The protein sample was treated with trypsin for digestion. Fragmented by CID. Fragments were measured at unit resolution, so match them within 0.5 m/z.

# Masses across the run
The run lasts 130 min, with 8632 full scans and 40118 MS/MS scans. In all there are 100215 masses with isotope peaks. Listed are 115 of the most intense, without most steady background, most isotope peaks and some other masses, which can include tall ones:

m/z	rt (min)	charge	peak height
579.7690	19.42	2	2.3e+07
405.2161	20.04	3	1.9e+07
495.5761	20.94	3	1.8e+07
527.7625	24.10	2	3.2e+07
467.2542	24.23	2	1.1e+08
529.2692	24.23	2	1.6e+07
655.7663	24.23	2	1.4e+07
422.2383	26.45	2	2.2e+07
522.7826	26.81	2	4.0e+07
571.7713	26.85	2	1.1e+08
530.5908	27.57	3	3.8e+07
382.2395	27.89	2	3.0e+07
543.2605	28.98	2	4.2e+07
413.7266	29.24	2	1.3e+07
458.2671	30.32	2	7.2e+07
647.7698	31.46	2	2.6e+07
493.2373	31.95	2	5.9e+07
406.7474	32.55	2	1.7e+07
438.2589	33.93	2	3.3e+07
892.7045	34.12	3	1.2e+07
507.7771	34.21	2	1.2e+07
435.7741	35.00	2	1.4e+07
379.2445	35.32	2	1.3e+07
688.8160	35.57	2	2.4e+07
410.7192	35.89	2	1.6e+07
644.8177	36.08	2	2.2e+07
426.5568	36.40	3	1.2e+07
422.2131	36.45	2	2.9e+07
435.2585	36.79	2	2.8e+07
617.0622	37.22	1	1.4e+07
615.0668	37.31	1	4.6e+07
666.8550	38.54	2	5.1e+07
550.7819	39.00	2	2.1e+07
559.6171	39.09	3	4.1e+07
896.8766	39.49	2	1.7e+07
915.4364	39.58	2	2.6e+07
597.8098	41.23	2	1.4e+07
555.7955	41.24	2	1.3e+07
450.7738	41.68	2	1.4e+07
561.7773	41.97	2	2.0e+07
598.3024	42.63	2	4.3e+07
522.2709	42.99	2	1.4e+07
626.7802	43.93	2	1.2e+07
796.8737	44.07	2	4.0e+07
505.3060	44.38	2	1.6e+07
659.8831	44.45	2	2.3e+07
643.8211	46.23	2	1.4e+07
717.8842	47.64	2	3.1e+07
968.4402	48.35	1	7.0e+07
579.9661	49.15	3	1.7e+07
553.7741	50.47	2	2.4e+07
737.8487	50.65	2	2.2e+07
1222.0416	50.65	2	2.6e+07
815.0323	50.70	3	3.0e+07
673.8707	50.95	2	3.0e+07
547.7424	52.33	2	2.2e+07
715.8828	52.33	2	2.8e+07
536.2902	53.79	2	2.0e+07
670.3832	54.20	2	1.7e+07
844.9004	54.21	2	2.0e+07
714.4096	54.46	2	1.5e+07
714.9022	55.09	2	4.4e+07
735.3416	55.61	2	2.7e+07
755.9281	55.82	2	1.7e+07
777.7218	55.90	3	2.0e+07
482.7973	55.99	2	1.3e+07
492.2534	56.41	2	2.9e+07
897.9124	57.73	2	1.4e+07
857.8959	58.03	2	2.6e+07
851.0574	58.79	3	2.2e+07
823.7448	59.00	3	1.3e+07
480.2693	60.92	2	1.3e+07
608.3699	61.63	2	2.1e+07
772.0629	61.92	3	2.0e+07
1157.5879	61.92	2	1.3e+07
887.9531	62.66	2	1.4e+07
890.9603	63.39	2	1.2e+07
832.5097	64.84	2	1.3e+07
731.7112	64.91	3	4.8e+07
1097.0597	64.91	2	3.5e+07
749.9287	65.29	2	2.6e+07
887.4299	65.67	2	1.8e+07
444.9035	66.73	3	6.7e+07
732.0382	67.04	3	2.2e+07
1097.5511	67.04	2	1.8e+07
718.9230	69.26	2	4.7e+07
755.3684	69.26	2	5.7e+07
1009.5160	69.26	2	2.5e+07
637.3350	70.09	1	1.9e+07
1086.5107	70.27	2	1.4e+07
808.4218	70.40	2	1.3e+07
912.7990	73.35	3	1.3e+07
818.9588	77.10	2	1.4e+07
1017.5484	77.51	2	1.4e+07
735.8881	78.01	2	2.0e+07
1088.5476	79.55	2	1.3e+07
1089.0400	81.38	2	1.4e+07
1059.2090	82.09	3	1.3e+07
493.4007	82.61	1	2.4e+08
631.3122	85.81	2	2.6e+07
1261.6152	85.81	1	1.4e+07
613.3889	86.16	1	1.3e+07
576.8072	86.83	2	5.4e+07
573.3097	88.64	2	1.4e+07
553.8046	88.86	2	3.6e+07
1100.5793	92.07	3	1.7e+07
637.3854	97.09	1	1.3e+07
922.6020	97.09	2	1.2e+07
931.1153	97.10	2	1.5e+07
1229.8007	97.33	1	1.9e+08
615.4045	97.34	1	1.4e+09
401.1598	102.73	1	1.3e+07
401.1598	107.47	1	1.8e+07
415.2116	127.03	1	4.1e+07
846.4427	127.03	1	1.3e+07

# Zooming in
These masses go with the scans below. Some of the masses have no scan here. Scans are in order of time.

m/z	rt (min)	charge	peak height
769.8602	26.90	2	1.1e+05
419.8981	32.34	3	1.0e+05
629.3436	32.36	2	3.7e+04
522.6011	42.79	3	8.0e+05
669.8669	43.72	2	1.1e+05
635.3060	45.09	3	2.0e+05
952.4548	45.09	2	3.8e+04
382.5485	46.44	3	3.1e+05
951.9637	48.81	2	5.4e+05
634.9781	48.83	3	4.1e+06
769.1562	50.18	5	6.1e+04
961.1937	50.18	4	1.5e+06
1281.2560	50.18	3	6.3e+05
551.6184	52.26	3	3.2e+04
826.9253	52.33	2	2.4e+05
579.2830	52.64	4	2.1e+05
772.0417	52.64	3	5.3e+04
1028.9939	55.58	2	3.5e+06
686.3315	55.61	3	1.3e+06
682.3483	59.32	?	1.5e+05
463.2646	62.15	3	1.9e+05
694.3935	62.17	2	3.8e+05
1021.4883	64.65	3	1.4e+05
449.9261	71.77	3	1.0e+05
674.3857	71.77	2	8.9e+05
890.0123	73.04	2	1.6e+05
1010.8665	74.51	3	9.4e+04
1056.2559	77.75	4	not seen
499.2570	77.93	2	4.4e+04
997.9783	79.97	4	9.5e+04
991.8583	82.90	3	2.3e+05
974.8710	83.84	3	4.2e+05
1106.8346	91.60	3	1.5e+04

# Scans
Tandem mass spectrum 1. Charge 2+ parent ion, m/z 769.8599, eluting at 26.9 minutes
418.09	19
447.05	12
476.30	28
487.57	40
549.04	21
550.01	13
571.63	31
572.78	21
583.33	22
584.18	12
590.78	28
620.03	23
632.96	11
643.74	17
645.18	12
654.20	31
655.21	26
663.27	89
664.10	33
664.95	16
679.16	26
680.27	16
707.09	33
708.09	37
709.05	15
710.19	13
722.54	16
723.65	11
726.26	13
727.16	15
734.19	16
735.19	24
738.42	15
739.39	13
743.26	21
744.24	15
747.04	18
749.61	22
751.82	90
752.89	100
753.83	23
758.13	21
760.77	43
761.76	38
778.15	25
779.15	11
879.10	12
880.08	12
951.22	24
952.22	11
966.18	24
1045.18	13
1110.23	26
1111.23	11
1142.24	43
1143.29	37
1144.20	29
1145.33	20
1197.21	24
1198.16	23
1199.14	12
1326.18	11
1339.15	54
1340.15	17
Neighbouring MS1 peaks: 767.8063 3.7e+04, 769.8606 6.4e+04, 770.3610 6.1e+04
Ion assignments: {"418.09": "y4+", "549.04": "y5+", "620.03": "y6+", "707.09": "y7+", "778.15": "y8+", "879.10": "y9+", "966.18": "y10+", "1110.23": "y12+", "1197.21": "y13+", "663.27": "y14++", "760.77": "prec-H2O++", "779.15": "y8+ M+1", "1111.23": "y12+ M+1", "1198.16": "y13+ M+1"}
Assignment: NVQSGSSTASAMGDVK [99%]

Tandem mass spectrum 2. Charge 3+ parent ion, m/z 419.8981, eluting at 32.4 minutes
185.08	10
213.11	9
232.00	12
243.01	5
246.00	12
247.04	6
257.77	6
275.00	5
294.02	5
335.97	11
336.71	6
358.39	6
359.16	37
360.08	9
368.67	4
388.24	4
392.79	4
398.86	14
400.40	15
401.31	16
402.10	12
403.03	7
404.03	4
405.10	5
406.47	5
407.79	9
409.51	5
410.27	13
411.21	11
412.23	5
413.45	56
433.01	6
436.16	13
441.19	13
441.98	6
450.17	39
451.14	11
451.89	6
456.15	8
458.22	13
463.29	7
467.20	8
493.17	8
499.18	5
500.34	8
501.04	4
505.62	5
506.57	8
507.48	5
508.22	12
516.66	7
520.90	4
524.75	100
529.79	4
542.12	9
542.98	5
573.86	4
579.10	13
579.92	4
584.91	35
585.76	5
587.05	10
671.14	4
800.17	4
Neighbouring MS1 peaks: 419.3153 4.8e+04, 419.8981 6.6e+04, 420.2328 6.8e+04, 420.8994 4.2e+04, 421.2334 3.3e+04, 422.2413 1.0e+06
Ion assignments: {"246.00": "y2+", "359.16": "y3+", "458.22": "y4+", "294.02": "y5++", "508.22": "y9++", "243.01": "b2+", "671.14": "b6+", "335.97": "b6++", "800.17": "b7+", "450.17": "b8++", "506.57": "b9++", "441.19": "y4-NH3+ or b8-H2O++", "542.12": "b5+ or b10++", "413.45": "prec-H2O+++", "360.08": "y3+ M+1"}
Assignment: NKEGIEEVIAR [95%]

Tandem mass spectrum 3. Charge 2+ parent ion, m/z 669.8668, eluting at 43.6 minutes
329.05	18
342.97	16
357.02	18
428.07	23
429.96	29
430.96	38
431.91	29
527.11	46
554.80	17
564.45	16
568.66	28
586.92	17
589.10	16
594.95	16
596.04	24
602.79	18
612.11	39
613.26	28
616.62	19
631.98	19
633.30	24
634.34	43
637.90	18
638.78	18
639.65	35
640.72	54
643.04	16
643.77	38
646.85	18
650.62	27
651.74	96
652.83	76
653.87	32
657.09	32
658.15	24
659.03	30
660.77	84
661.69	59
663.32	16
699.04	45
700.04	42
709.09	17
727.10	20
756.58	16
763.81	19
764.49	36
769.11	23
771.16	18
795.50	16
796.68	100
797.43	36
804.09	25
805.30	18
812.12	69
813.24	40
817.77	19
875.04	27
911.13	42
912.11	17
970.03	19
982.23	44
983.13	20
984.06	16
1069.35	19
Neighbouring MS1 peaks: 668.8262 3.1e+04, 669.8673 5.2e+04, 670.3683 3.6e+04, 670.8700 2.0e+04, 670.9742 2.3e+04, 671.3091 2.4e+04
Ion assignments: {"612.11": "y5+", "699.04": "y6+", "812.12": "y7+", "911.13": "y8+", "982.23": "y9+", "357.02": "b4+", "428.07": "b5+", "527.11": "b6+", "727.10": "b8+", "709.09": "b8-H2O+", "329.05": "a4+", "660.77": "prec-H2O++", "813.24": "y7+ M+1", "912.11": "y8+ M+1", "983.13": "y9+ M+1"}
Assignment: VTGVAVLSYTNSK [90%]

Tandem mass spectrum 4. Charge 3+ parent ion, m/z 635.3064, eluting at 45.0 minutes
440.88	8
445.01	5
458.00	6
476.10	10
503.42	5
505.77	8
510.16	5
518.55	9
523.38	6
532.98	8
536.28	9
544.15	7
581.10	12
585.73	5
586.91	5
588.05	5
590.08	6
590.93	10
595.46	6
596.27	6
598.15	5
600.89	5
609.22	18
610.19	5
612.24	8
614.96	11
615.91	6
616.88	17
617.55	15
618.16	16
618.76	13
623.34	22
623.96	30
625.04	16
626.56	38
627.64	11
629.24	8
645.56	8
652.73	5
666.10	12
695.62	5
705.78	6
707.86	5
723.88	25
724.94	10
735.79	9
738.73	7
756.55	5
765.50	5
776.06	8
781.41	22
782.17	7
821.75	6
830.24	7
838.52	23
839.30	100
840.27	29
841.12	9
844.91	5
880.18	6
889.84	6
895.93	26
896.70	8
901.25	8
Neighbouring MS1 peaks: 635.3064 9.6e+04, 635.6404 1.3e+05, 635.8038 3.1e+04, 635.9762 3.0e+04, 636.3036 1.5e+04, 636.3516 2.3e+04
Ion assignments: {"596.27": "y6+", "723.88": "y14++", "781.41": "y15++", "839.30": "y16++", "895.93": "y17++", "476.10": "b9++"}
Assignment: LNDDGTVHVLN[Deamidated]ETFSGGK [90%]

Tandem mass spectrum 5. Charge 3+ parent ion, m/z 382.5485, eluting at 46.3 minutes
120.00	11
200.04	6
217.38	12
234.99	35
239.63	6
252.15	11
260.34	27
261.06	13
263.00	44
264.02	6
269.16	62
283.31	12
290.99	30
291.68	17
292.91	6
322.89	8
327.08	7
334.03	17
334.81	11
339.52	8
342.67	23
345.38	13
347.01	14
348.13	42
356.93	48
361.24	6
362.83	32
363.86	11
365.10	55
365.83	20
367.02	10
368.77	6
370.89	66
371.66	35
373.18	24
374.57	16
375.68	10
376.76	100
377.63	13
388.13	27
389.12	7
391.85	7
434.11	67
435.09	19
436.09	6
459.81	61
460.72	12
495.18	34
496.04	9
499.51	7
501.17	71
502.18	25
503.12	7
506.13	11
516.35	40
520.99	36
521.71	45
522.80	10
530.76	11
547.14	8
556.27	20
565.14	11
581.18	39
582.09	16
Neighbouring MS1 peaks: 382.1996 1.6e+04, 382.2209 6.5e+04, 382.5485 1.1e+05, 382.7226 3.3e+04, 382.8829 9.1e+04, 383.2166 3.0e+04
Ion assignments: {"434.11": "y4+", "581.18": "y5+", "290.99": "y5++", "459.81": "y8++", "516.35": "y9++", "365.10": "b3+", "565.14": "b5+", "283.31": "b5++", "356.93": "b6++", "200.04": "a2+", "347.01": "y3+ or b3-H2O+", "376.76": "prec-H2O+++", "120.00": "Imm-F", "435.09": "y4+ M+1", "582.09": "y5+ M+1"}
Assignment: NLHSIFSSLK [99%]

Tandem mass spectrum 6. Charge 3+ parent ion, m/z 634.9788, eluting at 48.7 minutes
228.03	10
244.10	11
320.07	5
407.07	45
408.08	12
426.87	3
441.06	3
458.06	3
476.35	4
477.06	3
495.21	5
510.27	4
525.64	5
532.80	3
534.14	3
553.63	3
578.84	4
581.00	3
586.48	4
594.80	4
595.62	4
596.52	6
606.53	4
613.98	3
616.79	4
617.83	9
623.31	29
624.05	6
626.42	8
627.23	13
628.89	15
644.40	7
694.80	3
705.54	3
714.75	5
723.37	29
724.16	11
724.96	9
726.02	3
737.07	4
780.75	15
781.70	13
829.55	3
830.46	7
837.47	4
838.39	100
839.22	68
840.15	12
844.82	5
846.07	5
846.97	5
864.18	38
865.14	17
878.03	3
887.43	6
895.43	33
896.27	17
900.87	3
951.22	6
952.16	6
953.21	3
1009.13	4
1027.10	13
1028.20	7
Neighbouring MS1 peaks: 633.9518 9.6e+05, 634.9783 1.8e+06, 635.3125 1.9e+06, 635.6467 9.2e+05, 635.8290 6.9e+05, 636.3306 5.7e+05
Ion assignments: {"495.21": "y5+", "594.80": "y11++", "644.40": "y12++", "694.80": "y13++", "723.37": "y14++", "780.75": "y15++", "838.39": "y16++", "895.43": "y17++", "228.03": "b2+", "458.06": "b4+", "951.22": "b9+", "532.80": "b10++", "244.10": "y3-NH3+", "441.06": "b4-NH3+", "628.89": "prec-H2O+++"}
Assignment: LNDDGTVHVLNETFSGGK [99%]

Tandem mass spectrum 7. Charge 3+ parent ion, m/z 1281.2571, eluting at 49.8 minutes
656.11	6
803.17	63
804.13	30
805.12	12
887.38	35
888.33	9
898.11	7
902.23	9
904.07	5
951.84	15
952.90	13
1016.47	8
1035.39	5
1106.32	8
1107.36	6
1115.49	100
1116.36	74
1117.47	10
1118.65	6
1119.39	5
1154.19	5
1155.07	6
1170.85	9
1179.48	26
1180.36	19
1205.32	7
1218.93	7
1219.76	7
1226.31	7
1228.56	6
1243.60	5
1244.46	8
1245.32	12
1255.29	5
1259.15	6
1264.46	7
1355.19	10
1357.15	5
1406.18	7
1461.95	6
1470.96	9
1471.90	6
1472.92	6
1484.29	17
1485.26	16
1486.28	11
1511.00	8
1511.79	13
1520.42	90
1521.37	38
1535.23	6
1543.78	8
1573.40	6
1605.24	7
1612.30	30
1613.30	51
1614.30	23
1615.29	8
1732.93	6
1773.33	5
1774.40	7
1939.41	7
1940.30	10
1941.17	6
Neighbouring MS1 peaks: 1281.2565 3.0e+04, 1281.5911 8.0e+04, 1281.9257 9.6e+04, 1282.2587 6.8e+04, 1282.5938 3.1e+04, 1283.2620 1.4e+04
Ion assignments: {"803.17": "y7+", "902.23": "y8+", "1205.32": "y11+", "887.38": "y17++", "951.84": "y18++", "1016.47": "y19++", "1115.49": "y21++", "1179.48": "y22++", "898.11": "b9+", "1355.19": "b13+", "1484.29": "b14+", "1612.30": "b15+", "1154.19": "b22++", "1218.93": "b23++", "1406.18": "b27++", "1470.96": "b28++", "1520.42": "b29++", "1106.32": "y21-H2O++", "1511.00": "b29-H2O++", "1170.85": "y22-NH3++ or y22-H2O++", "804.13": "y7+ M+1", "1485.26": "b14+ M+1"}
Assignment: AVVEEAVEAKEEAEQPTEEPAAEEASSEVPAEKTEE [90%]

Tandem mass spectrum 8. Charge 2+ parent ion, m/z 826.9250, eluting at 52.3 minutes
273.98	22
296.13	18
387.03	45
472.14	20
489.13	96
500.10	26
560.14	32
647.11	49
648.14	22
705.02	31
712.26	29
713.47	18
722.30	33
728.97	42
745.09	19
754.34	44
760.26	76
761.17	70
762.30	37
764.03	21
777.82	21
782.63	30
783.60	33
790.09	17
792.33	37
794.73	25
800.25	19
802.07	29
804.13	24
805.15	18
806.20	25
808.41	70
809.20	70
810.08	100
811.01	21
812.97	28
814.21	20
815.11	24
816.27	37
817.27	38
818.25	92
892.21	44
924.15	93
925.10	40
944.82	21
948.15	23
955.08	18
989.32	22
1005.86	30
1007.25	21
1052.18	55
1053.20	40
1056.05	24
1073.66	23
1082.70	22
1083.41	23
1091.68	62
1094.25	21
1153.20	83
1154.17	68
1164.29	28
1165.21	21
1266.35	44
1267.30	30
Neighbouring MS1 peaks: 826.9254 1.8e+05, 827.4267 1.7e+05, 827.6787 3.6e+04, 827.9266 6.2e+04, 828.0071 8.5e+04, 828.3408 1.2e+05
Ion assignments: {"489.13": "y4+", "560.14": "y5+", "647.11": "y6+", "761.17": "y7+", "924.15": "y8+", "1052.18": "y9+", "1153.20": "y10+", "1266.35": "y11+", "273.98": "b2+", "387.03": "b3+", "500.10": "b4+", "728.97": "b6+", "892.21": "b7+", "1164.29": "b10+", "712.26": "b6-NH3+", "989.32": "b8-NH3+", "472.14": "a4+ or y4-NH3+", "648.14": "y6+ M+1", "762.30": "y7+ M+1", "925.10": "y8+ M+1", "1053.20": "y9+ M+1", "1154.17": "y10+ M+1", "1165.21": "b10+ M+1", "1267.30": "y11+ M+1"}
Assignment: IC[Carbamidomethyl]ILTQYNSASLNR [99%]

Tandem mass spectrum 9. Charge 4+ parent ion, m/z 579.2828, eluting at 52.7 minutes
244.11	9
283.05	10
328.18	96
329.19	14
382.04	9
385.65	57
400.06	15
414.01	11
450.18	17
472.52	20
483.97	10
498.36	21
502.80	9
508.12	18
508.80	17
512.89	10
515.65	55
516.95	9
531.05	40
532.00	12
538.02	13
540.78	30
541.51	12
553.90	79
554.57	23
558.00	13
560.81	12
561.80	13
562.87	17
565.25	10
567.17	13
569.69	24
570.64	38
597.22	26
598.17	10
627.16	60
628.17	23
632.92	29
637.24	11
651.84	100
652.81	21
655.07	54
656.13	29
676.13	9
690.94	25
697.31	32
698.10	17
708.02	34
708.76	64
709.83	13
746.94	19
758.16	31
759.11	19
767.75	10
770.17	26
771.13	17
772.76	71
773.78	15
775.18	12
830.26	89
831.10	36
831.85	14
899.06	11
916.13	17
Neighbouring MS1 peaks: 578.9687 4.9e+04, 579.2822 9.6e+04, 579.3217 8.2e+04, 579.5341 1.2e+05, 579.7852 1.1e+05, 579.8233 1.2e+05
Ion assignments: {"244.11": "y2+", "655.07": "y6+", "328.18": "y6++", "770.17": "y7+", "385.65": "y7++", "538.02": "b9++", "651.84": "b11++", "708.76": "b12++", "772.76": "b13++", "515.65": "b13+++", "830.26": "b14++", "656.13": "y6+ M+1", "771.13": "y7+ M+1"}
Assignment: NLWHLSHEGDILEDPANEPK [98%]

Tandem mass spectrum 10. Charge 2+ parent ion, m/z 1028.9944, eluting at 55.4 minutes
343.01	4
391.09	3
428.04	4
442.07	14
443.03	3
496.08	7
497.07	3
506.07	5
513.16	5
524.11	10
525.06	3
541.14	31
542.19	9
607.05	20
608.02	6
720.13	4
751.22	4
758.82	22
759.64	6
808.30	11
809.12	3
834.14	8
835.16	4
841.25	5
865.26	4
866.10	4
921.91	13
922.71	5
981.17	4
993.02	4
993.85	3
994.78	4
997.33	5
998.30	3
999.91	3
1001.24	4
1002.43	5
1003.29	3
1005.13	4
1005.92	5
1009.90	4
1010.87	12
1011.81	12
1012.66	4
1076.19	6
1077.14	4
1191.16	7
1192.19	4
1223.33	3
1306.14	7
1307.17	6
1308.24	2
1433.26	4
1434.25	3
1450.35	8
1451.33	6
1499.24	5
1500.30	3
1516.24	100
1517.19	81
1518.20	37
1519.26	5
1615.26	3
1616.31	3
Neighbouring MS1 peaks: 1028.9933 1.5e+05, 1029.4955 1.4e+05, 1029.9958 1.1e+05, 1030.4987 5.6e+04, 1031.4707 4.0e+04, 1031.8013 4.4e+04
Ion assignments: {"391.09": "y3+", "506.07": "y4+", "607.05": "y5+", "720.13": "y6+", "834.14": "y7+", "1076.19": "y9+", "1191.16": "y10+", "1306.14": "y11+", "1516.24": "y13+", "758.82": "y13++", "808.30": "y14++", "865.26": "y15++", "921.91": "y16++", "442.07": "b4+", "541.14": "b5+", "751.22": "b7+", "981.17": "b9+", "1223.33": "b11+", "1450.35": "b13+", "524.11": "b5-NH3+", "513.16": "a5+", "443.03": "b4+ M+1", "525.06": "b5-NH3+ M+1", "542.19": "b5+ M+1", "608.02": "y5+ M+1", "835.16": "y7+ M+1", "1192.19": "y10+ M+1", "1307.17": "y11+ M+1", "1451.33": "b13+ M+1", "1517.19": "y13+ M+1"}
Assignment: VDLNVPLDDNQNITDDTR [99%]

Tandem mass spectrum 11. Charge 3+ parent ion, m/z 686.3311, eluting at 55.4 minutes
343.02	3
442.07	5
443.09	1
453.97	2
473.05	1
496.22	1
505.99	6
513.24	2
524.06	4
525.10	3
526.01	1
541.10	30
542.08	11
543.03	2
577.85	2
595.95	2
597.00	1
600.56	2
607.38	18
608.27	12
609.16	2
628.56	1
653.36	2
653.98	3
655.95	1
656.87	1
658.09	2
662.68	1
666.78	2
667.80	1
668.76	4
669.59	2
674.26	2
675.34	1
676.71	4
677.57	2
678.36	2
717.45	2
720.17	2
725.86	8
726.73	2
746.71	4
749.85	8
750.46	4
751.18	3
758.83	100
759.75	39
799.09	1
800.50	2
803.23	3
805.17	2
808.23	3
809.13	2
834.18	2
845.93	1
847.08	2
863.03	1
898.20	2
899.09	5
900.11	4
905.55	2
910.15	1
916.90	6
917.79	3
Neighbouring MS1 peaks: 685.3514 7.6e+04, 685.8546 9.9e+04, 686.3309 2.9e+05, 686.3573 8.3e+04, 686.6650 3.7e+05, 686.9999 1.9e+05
Same neutral mass as scan 10, in a different charge state and at about the same time. Recurring here: that scan's b4+, b5+, b7+, y4+, y5+, y13++ and y14++.
Ion assignments: {"505.99": "y4+", "607.38": "y5+", "758.83": "y13++", "808.23": "y14++", "442.07": "b4+", "541.10": "b5+", "751.18": "b7+", "725.86": "b13++", "524.06": "b5-NH3+", "443.09": "b4+ M+1", "542.08": "b5+ M+1"}
Assignment: VDLNVPLDDNQNITDDTR [90%]

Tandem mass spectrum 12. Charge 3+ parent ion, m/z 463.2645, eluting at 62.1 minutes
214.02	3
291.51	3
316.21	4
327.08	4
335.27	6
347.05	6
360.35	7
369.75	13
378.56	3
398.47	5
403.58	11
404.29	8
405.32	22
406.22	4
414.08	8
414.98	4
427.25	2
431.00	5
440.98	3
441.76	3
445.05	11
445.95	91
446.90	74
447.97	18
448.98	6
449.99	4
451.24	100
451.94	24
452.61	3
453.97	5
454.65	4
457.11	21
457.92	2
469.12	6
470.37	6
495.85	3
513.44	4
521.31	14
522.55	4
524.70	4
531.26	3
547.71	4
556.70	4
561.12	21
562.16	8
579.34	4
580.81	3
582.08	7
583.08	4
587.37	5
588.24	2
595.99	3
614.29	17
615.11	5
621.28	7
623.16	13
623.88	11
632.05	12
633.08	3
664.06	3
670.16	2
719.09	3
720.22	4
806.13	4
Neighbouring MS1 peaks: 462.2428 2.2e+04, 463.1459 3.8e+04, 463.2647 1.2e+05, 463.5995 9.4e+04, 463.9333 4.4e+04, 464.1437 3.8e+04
Ion assignments: {"347.05": "y3+", "561.12": "y5+", "632.05": "y6+", "719.09": "y7+", "806.13": "y8+", "403.58": "y8++", "623.16": "y13++", "214.02": "b3+", "327.08": "b4+", "469.12": "b6+", "582.08": "b7+", "414.08": "b10++", "521.31": "b12++", "369.75": "b9-H2O++", "405.32": "b10-H2O++", "451.24": "y9-H2O++ or b6-H2O+", "614.29": "y13-H2O++ or y6-H2O+", "457.11": "prec-H2O+++", "562.16": "y5+ M+1", "633.08": "y6+ M+1"}
Assignment: AAALAALSSALTAEK [99%]

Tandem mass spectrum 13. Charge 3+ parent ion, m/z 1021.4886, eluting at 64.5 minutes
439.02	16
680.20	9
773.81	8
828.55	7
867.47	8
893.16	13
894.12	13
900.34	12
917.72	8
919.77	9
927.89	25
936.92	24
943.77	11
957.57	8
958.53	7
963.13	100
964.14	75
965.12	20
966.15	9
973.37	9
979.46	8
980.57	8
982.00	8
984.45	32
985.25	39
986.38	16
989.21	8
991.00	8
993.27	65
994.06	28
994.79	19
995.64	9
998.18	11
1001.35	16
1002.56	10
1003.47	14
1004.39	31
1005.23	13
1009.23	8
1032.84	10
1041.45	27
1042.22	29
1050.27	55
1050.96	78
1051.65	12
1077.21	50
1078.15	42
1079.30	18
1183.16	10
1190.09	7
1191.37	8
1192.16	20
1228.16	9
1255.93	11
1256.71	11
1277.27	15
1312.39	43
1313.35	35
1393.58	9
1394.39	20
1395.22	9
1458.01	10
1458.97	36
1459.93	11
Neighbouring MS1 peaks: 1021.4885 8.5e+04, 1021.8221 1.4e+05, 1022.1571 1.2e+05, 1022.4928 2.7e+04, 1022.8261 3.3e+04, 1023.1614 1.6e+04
Ion assignments: {"439.02": "y3+", "680.20": "y5+", "963.13": "y8+", "1077.21": "y9+", "1277.27": "y11+", "917.72": "y16++", "1228.16": "b11+", "828.55": "b15++", "893.16": "b16++", "936.92": "b17++", "993.27": "b18++", "1050.96": "b19++", "1192.16": "b22++", "1255.93": "b23++", "1312.39": "b24++", "1458.97": "b26++", "927.89": "b17-H2O++", "984.45": "b18-H2O++", "1041.45": "b19-H2O++", "1394.39": "b25++ or b13-H2O+", "964.14": "y8+ M+1", "1078.15": "y9+ M+1"}
Assignment: SSHLPVTEYDVALDEESLNPGEQIYEK [90%]

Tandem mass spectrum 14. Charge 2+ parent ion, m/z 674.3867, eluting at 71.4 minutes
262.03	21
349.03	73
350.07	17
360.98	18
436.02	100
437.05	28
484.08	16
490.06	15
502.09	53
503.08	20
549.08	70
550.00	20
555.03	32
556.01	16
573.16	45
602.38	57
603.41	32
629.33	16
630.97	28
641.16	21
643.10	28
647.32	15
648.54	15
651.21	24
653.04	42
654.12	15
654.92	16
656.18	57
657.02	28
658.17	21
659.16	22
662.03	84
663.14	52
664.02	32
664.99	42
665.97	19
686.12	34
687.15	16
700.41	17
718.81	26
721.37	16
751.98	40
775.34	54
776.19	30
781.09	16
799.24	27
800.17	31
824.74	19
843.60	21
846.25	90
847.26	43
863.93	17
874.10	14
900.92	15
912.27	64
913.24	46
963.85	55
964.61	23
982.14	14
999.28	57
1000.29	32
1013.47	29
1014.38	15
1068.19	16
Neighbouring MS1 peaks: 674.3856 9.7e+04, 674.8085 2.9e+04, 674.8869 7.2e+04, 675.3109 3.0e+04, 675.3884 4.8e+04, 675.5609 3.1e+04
Ion assignments: {"262.03": "y2+", "349.03": "y3+", "436.02": "y4+", "549.08": "y5+", "662.03": "y6+", "775.34": "y7+", "846.25": "y8+", "602.38": "y11++", "502.09": "b5+", "573.16": "b6+", "686.12": "b7+", "799.24": "b8+", "912.27": "b9+", "999.28": "b10+", "484.08": "b5-H2O+", "360.98": "a4+", "664.99": "prec-H2O++", "350.07": "y3+ M+1", "437.05": "y4+ M+1", "503.08": "b5+ M+1", "550.00": "y5+ M+1", "687.15": "b7+ M+1", "776.19": "y7+ M+1", "847.26": "y8+ M+1", "913.24": "b9+ M+1", "1000.29": "b10+ M+1"}
Assignment: SGPFLAIIISSSR [99%]

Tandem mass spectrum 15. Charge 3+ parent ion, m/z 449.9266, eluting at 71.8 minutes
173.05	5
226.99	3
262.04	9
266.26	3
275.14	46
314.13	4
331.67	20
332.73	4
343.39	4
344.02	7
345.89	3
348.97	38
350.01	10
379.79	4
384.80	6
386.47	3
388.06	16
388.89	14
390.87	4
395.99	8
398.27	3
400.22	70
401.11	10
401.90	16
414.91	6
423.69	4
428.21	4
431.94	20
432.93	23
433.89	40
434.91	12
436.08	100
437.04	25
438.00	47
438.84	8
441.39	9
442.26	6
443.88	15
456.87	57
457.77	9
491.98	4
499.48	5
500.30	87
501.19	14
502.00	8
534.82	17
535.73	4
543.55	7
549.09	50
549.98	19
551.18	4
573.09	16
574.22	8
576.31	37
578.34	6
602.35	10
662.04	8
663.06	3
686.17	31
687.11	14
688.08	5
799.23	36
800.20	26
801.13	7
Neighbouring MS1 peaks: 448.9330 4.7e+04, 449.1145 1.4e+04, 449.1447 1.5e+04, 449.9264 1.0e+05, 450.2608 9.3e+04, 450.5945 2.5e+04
Same neutral mass as scan 14, at another charge and at about the same time. Shared peaks include that scan's b6+, b7+, b8+, y2+, y3+, y4+, y5+ and y11++.
Ion assignments: {"262.04": "y2+", "348.97": "y3+", "436.08": "y4+", "549.09": "y5+", "275.14": "y5++", "331.67": "y6++", "388.06": "y7++", "423.69": "y8++", "602.35": "y11++", "573.09": "b6+", "686.17": "b7+", "799.23": "b8+", "400.22": "b8++", "456.87": "b9++", "500.30": "b10++", "534.82": "b11-H2O++", "443.88": "prec-H2O+++", "350.01": "y3+ M+1", "437.04": "y4+ M+1", "549.98": "y5+ M+1", "574.22": "b6+ M+1", "687.11": "b7+ M+1"}
Assignment: SGPFLAIIISSSR [99%]

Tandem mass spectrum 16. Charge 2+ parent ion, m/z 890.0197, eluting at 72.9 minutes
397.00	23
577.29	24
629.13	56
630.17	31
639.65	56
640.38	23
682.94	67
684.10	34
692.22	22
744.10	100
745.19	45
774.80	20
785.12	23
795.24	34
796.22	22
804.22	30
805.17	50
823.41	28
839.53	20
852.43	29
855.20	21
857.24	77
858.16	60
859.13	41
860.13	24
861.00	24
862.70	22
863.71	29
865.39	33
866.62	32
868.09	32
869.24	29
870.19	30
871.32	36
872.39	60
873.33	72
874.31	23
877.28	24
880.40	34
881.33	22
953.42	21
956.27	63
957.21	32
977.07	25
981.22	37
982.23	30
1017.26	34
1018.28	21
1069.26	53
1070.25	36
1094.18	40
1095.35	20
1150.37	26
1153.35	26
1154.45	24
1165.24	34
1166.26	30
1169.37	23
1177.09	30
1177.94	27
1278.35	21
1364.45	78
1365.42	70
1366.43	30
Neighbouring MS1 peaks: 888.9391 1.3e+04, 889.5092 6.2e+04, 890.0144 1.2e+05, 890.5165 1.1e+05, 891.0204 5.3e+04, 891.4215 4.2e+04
Ion assignments: {"629.13": "y6+", "744.10": "y7+", "857.24": "y8+", "956.27": "y9+", "1069.26": "y10+", "1364.45": "y13+", "682.94": "y13++", "1150.37": "b11+", "397.00": "b4-H2O+", "692.22": "b7-H2O+", "745.19": "y7+ M+1", "957.21": "y9+ M+1", "1070.25": "y10+ M+1", "1365.42": "y13+ M+1"}
Assignment: IDSVPVVLVIDPVTGQK [90%]

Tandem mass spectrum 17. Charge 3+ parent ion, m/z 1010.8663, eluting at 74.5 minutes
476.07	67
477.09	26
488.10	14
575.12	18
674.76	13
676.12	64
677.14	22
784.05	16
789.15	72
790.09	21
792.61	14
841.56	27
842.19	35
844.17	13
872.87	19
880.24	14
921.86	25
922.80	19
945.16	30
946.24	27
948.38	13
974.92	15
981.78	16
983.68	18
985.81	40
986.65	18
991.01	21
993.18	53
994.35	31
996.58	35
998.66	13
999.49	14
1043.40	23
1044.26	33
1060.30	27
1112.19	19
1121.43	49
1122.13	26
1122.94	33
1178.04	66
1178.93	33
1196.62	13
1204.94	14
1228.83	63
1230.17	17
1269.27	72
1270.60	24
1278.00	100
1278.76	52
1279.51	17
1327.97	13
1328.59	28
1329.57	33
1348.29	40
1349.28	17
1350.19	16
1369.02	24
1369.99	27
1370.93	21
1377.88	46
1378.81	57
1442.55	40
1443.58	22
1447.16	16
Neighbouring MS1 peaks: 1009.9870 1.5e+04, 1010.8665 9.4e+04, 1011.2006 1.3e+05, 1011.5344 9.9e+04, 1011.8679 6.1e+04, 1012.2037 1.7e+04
Ion assignments: {"476.07": "y4+", "575.12": "y5+", "676.12": "y6+", "789.15": "y7+", "945.16": "y9+", "1060.30": "y10+", "1348.29": "y12+", "674.76": "y12++", "488.10": "b4+", "792.61": "b15++", "842.19": "b16++", "921.86": "b17++", "985.81": "b18++", "1043.40": "b19++", "1121.43": "b21++", "1178.04": "b22++", "1228.83": "b23++", "1278.00": "b24++", "1442.55": "b27++", "1328.59": "y25++ or b25++", "1369.02": "b26-H2O++ or y26-H2O++", "1377.88": "y26++ or b26++", "477.09": "y4+ M+1", "677.14": "y6+ M+1", "790.09": "y7+ M+1", "1349.28": "y12+ M+1"}
Assignment: KFVLPENANIDAISAVC[Carbamidomethyl]QDGVLTVTVEK [90%]

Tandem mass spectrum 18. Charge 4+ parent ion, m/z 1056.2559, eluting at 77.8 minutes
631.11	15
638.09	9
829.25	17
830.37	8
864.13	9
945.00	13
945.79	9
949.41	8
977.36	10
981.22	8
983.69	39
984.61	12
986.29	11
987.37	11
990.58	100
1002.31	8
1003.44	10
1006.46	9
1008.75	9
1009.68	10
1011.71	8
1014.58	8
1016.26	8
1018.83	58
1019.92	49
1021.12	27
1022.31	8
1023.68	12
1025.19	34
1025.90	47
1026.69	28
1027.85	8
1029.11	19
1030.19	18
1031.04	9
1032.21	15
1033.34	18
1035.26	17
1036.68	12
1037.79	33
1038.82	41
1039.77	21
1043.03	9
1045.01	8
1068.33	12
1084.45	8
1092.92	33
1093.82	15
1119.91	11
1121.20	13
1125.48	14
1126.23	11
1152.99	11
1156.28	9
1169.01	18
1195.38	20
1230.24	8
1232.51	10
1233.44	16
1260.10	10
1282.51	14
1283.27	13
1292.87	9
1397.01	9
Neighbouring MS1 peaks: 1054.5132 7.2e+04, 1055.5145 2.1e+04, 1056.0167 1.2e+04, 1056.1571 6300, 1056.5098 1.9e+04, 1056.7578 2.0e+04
Ion assignments: {"1125.48": "y19++", "1169.01": "y20++", "1233.44": "y21++", "1282.51": "y22++", "638.09": "b5+", "1092.92": "b20++"}
Assignment: MTFEEPEPGVTIVNLVQSNVPEEDRYGNETVVENTER picked at isotope +1 [70%]; SSIGAKVSTVGFASSASTFSDVPEESVSVEEGSEVFVEAQGK [5%]
The evidence is split between these peptides.

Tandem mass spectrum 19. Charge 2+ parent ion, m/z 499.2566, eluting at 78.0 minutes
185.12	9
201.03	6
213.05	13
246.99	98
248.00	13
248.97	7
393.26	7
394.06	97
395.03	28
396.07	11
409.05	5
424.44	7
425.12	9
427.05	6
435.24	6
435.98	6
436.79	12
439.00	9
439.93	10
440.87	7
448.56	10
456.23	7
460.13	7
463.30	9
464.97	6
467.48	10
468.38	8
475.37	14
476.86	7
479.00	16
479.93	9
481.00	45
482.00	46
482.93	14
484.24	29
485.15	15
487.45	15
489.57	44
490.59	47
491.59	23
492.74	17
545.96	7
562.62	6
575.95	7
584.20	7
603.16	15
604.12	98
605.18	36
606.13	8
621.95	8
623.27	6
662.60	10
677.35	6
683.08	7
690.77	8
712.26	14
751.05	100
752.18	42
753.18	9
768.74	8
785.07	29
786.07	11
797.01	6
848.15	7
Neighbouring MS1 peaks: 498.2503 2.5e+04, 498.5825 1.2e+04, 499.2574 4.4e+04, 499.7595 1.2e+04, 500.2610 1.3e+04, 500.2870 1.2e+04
Ion assignments: {"246.99": "y2+", "394.06": "y3+", "785.07": "y6+", "213.05": "b2+", "604.12": "b5+", "751.05": "b6+", "848.15": "b7+", "185.12": "a2+", "490.59": "prec-H2O++", "395.03": "y3+ M+1", "605.18": "b5+ M+1", "752.18": "b6+ M+1", "786.07": "y6+ M+1"}
Assignment: VLYEVFPM [95%]

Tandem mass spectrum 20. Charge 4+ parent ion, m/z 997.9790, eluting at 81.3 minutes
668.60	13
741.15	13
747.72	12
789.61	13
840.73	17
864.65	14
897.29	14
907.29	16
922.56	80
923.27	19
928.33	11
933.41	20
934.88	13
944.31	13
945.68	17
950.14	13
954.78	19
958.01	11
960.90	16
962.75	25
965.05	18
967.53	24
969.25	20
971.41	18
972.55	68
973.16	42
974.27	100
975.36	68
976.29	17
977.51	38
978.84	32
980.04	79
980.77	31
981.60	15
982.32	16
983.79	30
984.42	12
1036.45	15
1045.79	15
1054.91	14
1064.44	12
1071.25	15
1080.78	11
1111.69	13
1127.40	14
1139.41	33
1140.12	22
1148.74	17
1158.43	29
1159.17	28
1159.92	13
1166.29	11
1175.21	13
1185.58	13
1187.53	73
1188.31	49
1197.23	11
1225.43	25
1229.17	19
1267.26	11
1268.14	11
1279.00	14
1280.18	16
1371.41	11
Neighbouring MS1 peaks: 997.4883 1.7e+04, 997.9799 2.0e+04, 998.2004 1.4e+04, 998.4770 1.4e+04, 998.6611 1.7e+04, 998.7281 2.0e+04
Ion assignments: no assignments
Assignment: no reliable match

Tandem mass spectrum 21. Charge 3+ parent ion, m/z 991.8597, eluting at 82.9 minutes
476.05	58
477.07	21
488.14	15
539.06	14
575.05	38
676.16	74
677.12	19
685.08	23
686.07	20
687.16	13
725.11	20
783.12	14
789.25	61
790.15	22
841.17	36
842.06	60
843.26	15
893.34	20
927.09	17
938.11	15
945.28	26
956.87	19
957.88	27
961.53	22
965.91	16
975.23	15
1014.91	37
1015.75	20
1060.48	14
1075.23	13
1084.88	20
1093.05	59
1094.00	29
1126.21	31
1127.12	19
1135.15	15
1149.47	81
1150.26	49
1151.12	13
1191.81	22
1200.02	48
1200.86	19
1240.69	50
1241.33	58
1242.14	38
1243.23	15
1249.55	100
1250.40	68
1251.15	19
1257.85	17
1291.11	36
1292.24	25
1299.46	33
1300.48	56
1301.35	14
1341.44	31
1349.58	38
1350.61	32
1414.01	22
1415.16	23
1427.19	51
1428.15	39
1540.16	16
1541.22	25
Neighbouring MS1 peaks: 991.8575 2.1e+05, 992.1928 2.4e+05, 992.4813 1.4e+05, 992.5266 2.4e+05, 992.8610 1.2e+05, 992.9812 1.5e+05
Relative to scan 17, this peptide measures about 57.02 Da lighter. The peaks in common include that scan's b4+, b16++, y4+, y5+, y6+, y7+, y9+ and y10+. Shifted by that mass, divided by the ion's charge: that scan's b17++ to 893.34, b19++ to 1014.91, b21++ to 1093.05, b22++ to 1149.47, b23++ to 1200.02.
Ion assignments: {"476.05": "y4+", "575.05": "y5+", "676.16": "y6+", "789.25": "y7+", "945.28": "y9+", "1060.48": "y10+", "488.14": "b4+", "1241.33": "b11+", "842.06": "b16++", "893.34": "b17++", "957.88": "b18++", "1014.91": "b19++", "1093.05": "b21++", "1149.47": "b22++", "1200.02": "b23++", "1249.55": "b24++", "1240.69": "b24-H2O++", "1300.48": "y25++ or b25++", "1349.58": "y26++ or b26++", "1414.01": "b27++ or y27-H2O++", "477.07": "y4+ M+1", "677.12": "y6+ M+1", "790.15": "y7+ M+1", "1242.14": "b11+ M+1"}
Assignment: KFVLPENANIDAISAVCQDGVLTVTVEK [99%]

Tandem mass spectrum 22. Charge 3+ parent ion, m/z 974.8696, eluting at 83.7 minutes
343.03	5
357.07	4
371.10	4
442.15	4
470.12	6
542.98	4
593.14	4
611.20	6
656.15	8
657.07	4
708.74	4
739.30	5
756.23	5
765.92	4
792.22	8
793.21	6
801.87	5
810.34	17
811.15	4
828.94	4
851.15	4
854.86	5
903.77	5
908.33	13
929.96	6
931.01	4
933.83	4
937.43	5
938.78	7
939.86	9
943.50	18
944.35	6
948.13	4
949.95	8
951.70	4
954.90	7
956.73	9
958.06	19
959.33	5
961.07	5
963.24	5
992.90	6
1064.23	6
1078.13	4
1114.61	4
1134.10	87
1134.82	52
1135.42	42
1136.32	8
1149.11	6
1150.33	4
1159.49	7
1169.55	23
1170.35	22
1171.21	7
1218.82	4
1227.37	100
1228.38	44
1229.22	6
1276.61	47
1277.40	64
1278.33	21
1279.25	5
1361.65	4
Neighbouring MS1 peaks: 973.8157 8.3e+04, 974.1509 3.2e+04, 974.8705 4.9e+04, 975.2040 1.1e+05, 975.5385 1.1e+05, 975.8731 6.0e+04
Ion assignments: {"756.23": "y6+", "943.50": "y17++", "992.90": "y18++", "1134.10": "y21++", "1169.55": "y22++", "1227.37": "y23++", "1276.61": "y24++", "1361.65": "y26++", "371.10": "b4+", "470.12": "b5+", "656.15": "b7+", "611.20": "y5-NH3+", "739.30": "y6-NH3+", "908.33": "y26+++ or y16++", "657.07": "b7+ M+1"}
Assignment: ISGIVDAPNAVATLAIPTSIFDQDIRPK [90%]

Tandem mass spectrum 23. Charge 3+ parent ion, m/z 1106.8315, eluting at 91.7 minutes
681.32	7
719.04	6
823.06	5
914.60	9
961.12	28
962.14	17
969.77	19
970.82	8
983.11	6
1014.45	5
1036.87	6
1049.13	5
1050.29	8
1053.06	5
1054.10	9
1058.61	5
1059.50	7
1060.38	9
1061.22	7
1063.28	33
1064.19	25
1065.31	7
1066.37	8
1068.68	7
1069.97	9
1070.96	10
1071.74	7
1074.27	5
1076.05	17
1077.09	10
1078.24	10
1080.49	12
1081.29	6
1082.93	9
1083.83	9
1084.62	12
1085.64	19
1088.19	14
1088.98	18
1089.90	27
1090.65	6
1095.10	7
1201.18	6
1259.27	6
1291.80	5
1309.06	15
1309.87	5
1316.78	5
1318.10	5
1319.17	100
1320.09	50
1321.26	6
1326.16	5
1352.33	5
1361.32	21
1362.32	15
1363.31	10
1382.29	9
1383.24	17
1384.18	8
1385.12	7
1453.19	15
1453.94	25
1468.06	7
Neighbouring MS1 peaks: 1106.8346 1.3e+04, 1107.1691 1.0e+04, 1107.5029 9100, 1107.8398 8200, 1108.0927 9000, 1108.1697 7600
Ion assignments: {"1201.18": "y21++", "1309.06": "y23++"}
Assignment: IGVDGLFTDFTGSLHNFQEWAC[Carbamidomethyl]SPSPPHSD [75%]

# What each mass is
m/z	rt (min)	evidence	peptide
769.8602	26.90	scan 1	NVQSGSSTASAMGDVK
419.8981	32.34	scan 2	NKEGIEEVIAR
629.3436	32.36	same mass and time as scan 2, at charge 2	NKEGIEEVIAR
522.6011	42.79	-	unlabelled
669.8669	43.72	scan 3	VTGVAVLSYTNSK
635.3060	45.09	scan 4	LNDDGTVHVLN[Deamidated]ETFSGGK
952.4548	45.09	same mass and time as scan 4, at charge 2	LNDDGTVHVLN[Deamidated]ETFSGGK
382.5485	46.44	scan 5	NLHSIFSSLK
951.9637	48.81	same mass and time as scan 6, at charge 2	LNDDGTVHVLNETFSGGK
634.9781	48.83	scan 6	LNDDGTVHVLNETFSGGK
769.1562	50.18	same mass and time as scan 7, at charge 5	AVVEEAVEAKEEAEQPTEEPAAEEASSEVPAEKTEE
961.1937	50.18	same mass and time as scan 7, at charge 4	AVVEEAVEAKEEAEQPTEEPAAEEASSEVPAEKTEE
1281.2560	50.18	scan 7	AVVEEAVEAKEEAEQPTEEPAAEEASSEVPAEKTEE
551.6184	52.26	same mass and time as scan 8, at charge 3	IC[Carbamidomethyl]ILTQYNSASLNR
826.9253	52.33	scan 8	IC[Carbamidomethyl]ILTQYNSASLNR
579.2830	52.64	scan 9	NLWHLSHEGDILEDPANEPK
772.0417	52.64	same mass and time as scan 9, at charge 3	NLWHLSHEGDILEDPANEPK
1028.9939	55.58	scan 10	VDLNVPLDDNQNITDDTR
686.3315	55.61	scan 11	VDLNVPLDDNQNITDDTR
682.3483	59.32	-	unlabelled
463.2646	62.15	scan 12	AAALAALSSALTAEK
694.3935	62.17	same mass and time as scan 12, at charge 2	AAALAALSSALTAEK
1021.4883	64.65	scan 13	SSHLPVTEYDVALDEESLNPGEQIYEK
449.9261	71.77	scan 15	SGPFLAIIISSSR
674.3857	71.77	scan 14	SGPFLAIIISSSR
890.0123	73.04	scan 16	IDSVPVVLVIDPVTGQK
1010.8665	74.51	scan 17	KFVLPENANIDAISAVC[Carbamidomethyl]QDGVLTVTVEK
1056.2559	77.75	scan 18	MTFEEPEPGVTIVNLVQSNVPEEDRYGNETVVENTER picked at isotope +1 (uncertain)
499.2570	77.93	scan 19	VLYEVFPM
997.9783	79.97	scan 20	unlabelled
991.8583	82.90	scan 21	KFVLPENANIDAISAVCQDGVLTVTVEK
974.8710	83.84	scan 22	ISGIVDAPNAVATLAIPTSIFDQDIRPK
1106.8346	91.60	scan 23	IGVDGLFTDFTGSLHNFQEWAC[Carbamidomethyl]SPSPPHSD (uncertain)